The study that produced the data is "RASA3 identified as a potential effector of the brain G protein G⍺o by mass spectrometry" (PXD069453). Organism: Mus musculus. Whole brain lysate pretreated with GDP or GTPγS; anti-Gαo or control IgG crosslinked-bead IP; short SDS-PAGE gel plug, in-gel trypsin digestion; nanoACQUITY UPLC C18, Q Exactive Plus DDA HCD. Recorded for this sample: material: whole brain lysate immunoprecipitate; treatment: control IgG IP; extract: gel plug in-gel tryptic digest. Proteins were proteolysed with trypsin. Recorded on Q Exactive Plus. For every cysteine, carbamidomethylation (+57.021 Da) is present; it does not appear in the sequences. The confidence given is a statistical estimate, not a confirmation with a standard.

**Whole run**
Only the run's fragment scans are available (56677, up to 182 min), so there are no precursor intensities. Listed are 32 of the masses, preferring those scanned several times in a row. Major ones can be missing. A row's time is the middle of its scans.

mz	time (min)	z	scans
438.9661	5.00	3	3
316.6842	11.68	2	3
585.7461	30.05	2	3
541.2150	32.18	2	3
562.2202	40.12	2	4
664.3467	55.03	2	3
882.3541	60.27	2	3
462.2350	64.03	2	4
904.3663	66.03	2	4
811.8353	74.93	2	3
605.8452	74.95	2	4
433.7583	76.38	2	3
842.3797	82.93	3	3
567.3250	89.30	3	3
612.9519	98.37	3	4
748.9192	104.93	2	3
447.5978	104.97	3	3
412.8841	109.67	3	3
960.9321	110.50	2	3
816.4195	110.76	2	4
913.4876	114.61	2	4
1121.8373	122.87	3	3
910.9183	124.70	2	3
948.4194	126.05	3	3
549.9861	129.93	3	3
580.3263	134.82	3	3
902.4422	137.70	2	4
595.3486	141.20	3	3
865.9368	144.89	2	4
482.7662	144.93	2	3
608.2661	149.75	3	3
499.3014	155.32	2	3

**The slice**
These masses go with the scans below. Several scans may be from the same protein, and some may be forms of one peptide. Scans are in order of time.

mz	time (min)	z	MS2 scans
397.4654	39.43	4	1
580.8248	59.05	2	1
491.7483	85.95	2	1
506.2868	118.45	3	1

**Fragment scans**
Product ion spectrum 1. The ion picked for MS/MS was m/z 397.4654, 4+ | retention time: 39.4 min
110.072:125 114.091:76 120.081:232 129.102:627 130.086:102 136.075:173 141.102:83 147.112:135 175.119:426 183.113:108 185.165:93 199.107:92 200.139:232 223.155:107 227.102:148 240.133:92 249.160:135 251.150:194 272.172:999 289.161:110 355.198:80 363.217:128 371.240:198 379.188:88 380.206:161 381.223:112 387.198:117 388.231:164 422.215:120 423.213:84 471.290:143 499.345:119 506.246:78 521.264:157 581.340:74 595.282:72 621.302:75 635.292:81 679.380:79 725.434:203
Fragment ions: 272.172: y2 | 175.119: y1 | 200.139: a2 | 725.434: y6 | 371.240: y3 | 363.217: y6(2+) | 110.072: imm. H | 499.345: y4 | 355.198: int(PEK) | 506.246: int(DRPH)
Leading candidate: NLDRPHEPEKVPR [good]

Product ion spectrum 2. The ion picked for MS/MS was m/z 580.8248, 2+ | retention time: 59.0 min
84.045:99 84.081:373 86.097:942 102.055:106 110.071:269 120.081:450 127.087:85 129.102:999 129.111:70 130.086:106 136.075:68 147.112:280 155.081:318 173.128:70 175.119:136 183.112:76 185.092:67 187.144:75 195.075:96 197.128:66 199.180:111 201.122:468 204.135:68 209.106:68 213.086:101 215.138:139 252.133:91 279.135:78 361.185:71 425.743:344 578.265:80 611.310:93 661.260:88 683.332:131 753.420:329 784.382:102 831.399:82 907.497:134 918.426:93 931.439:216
Fragment ions: none
Leading candidate: no reliable match

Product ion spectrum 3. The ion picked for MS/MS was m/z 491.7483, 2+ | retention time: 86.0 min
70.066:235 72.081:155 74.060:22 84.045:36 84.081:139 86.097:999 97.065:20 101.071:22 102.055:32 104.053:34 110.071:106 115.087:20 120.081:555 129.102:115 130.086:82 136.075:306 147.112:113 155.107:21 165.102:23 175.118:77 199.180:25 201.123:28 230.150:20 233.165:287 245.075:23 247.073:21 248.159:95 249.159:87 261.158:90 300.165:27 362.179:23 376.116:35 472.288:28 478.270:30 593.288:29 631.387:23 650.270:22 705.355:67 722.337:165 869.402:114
Fragment ions: 86.097: imm. L/I | 120.081: imm. F | 233.165: a2 | 722.337: y6 | 72.081: imm. V | 84.081: imm. K-NH3 | 129.102: y1-H2O | 869.402: y7 | 147.112: y1 | 248.159: y2 | 261.158: b2 | 130.086: y1-NH3 | 84.045: imm. E-H2O | 376.116: int(EDM) | 104.053: imm. M | 102.055: imm. E | 478.270: y4 | 593.288: y5 | 201.123: int(VT) | 245.075: int(ED) | 74.060: imm. T | 247.073: int(DM) | 230.150: y2-H2O
Leading candidate: LFEDMVTK [firm]

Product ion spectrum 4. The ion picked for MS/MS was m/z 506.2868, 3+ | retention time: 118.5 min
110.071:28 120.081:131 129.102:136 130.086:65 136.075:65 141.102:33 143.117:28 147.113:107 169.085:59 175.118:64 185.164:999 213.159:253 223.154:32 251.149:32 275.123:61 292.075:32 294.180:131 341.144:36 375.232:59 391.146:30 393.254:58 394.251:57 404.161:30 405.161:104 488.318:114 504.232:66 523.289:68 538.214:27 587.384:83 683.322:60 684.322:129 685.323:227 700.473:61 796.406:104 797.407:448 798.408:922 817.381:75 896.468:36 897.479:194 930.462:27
Fragment ions: 488.318: y4 | 587.384: y5 | 817.381: b8 | 175.118: y1 | 700.473: y6 | 375.232: y3 | 251.149: b2 | 223.154: a2 | 110.071: imm. H | 930.462: b9
Leading candidate: HLPGADPELVLLSR [good]

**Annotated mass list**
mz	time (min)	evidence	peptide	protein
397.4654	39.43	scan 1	NLDRPHEPEKVPR	Wasf1
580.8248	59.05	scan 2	unknown	-
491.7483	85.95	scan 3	LFEDMVTK	Fbxo41
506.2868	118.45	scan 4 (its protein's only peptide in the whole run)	HLPGADPELVLLSR	Selenom (rests on one peptide)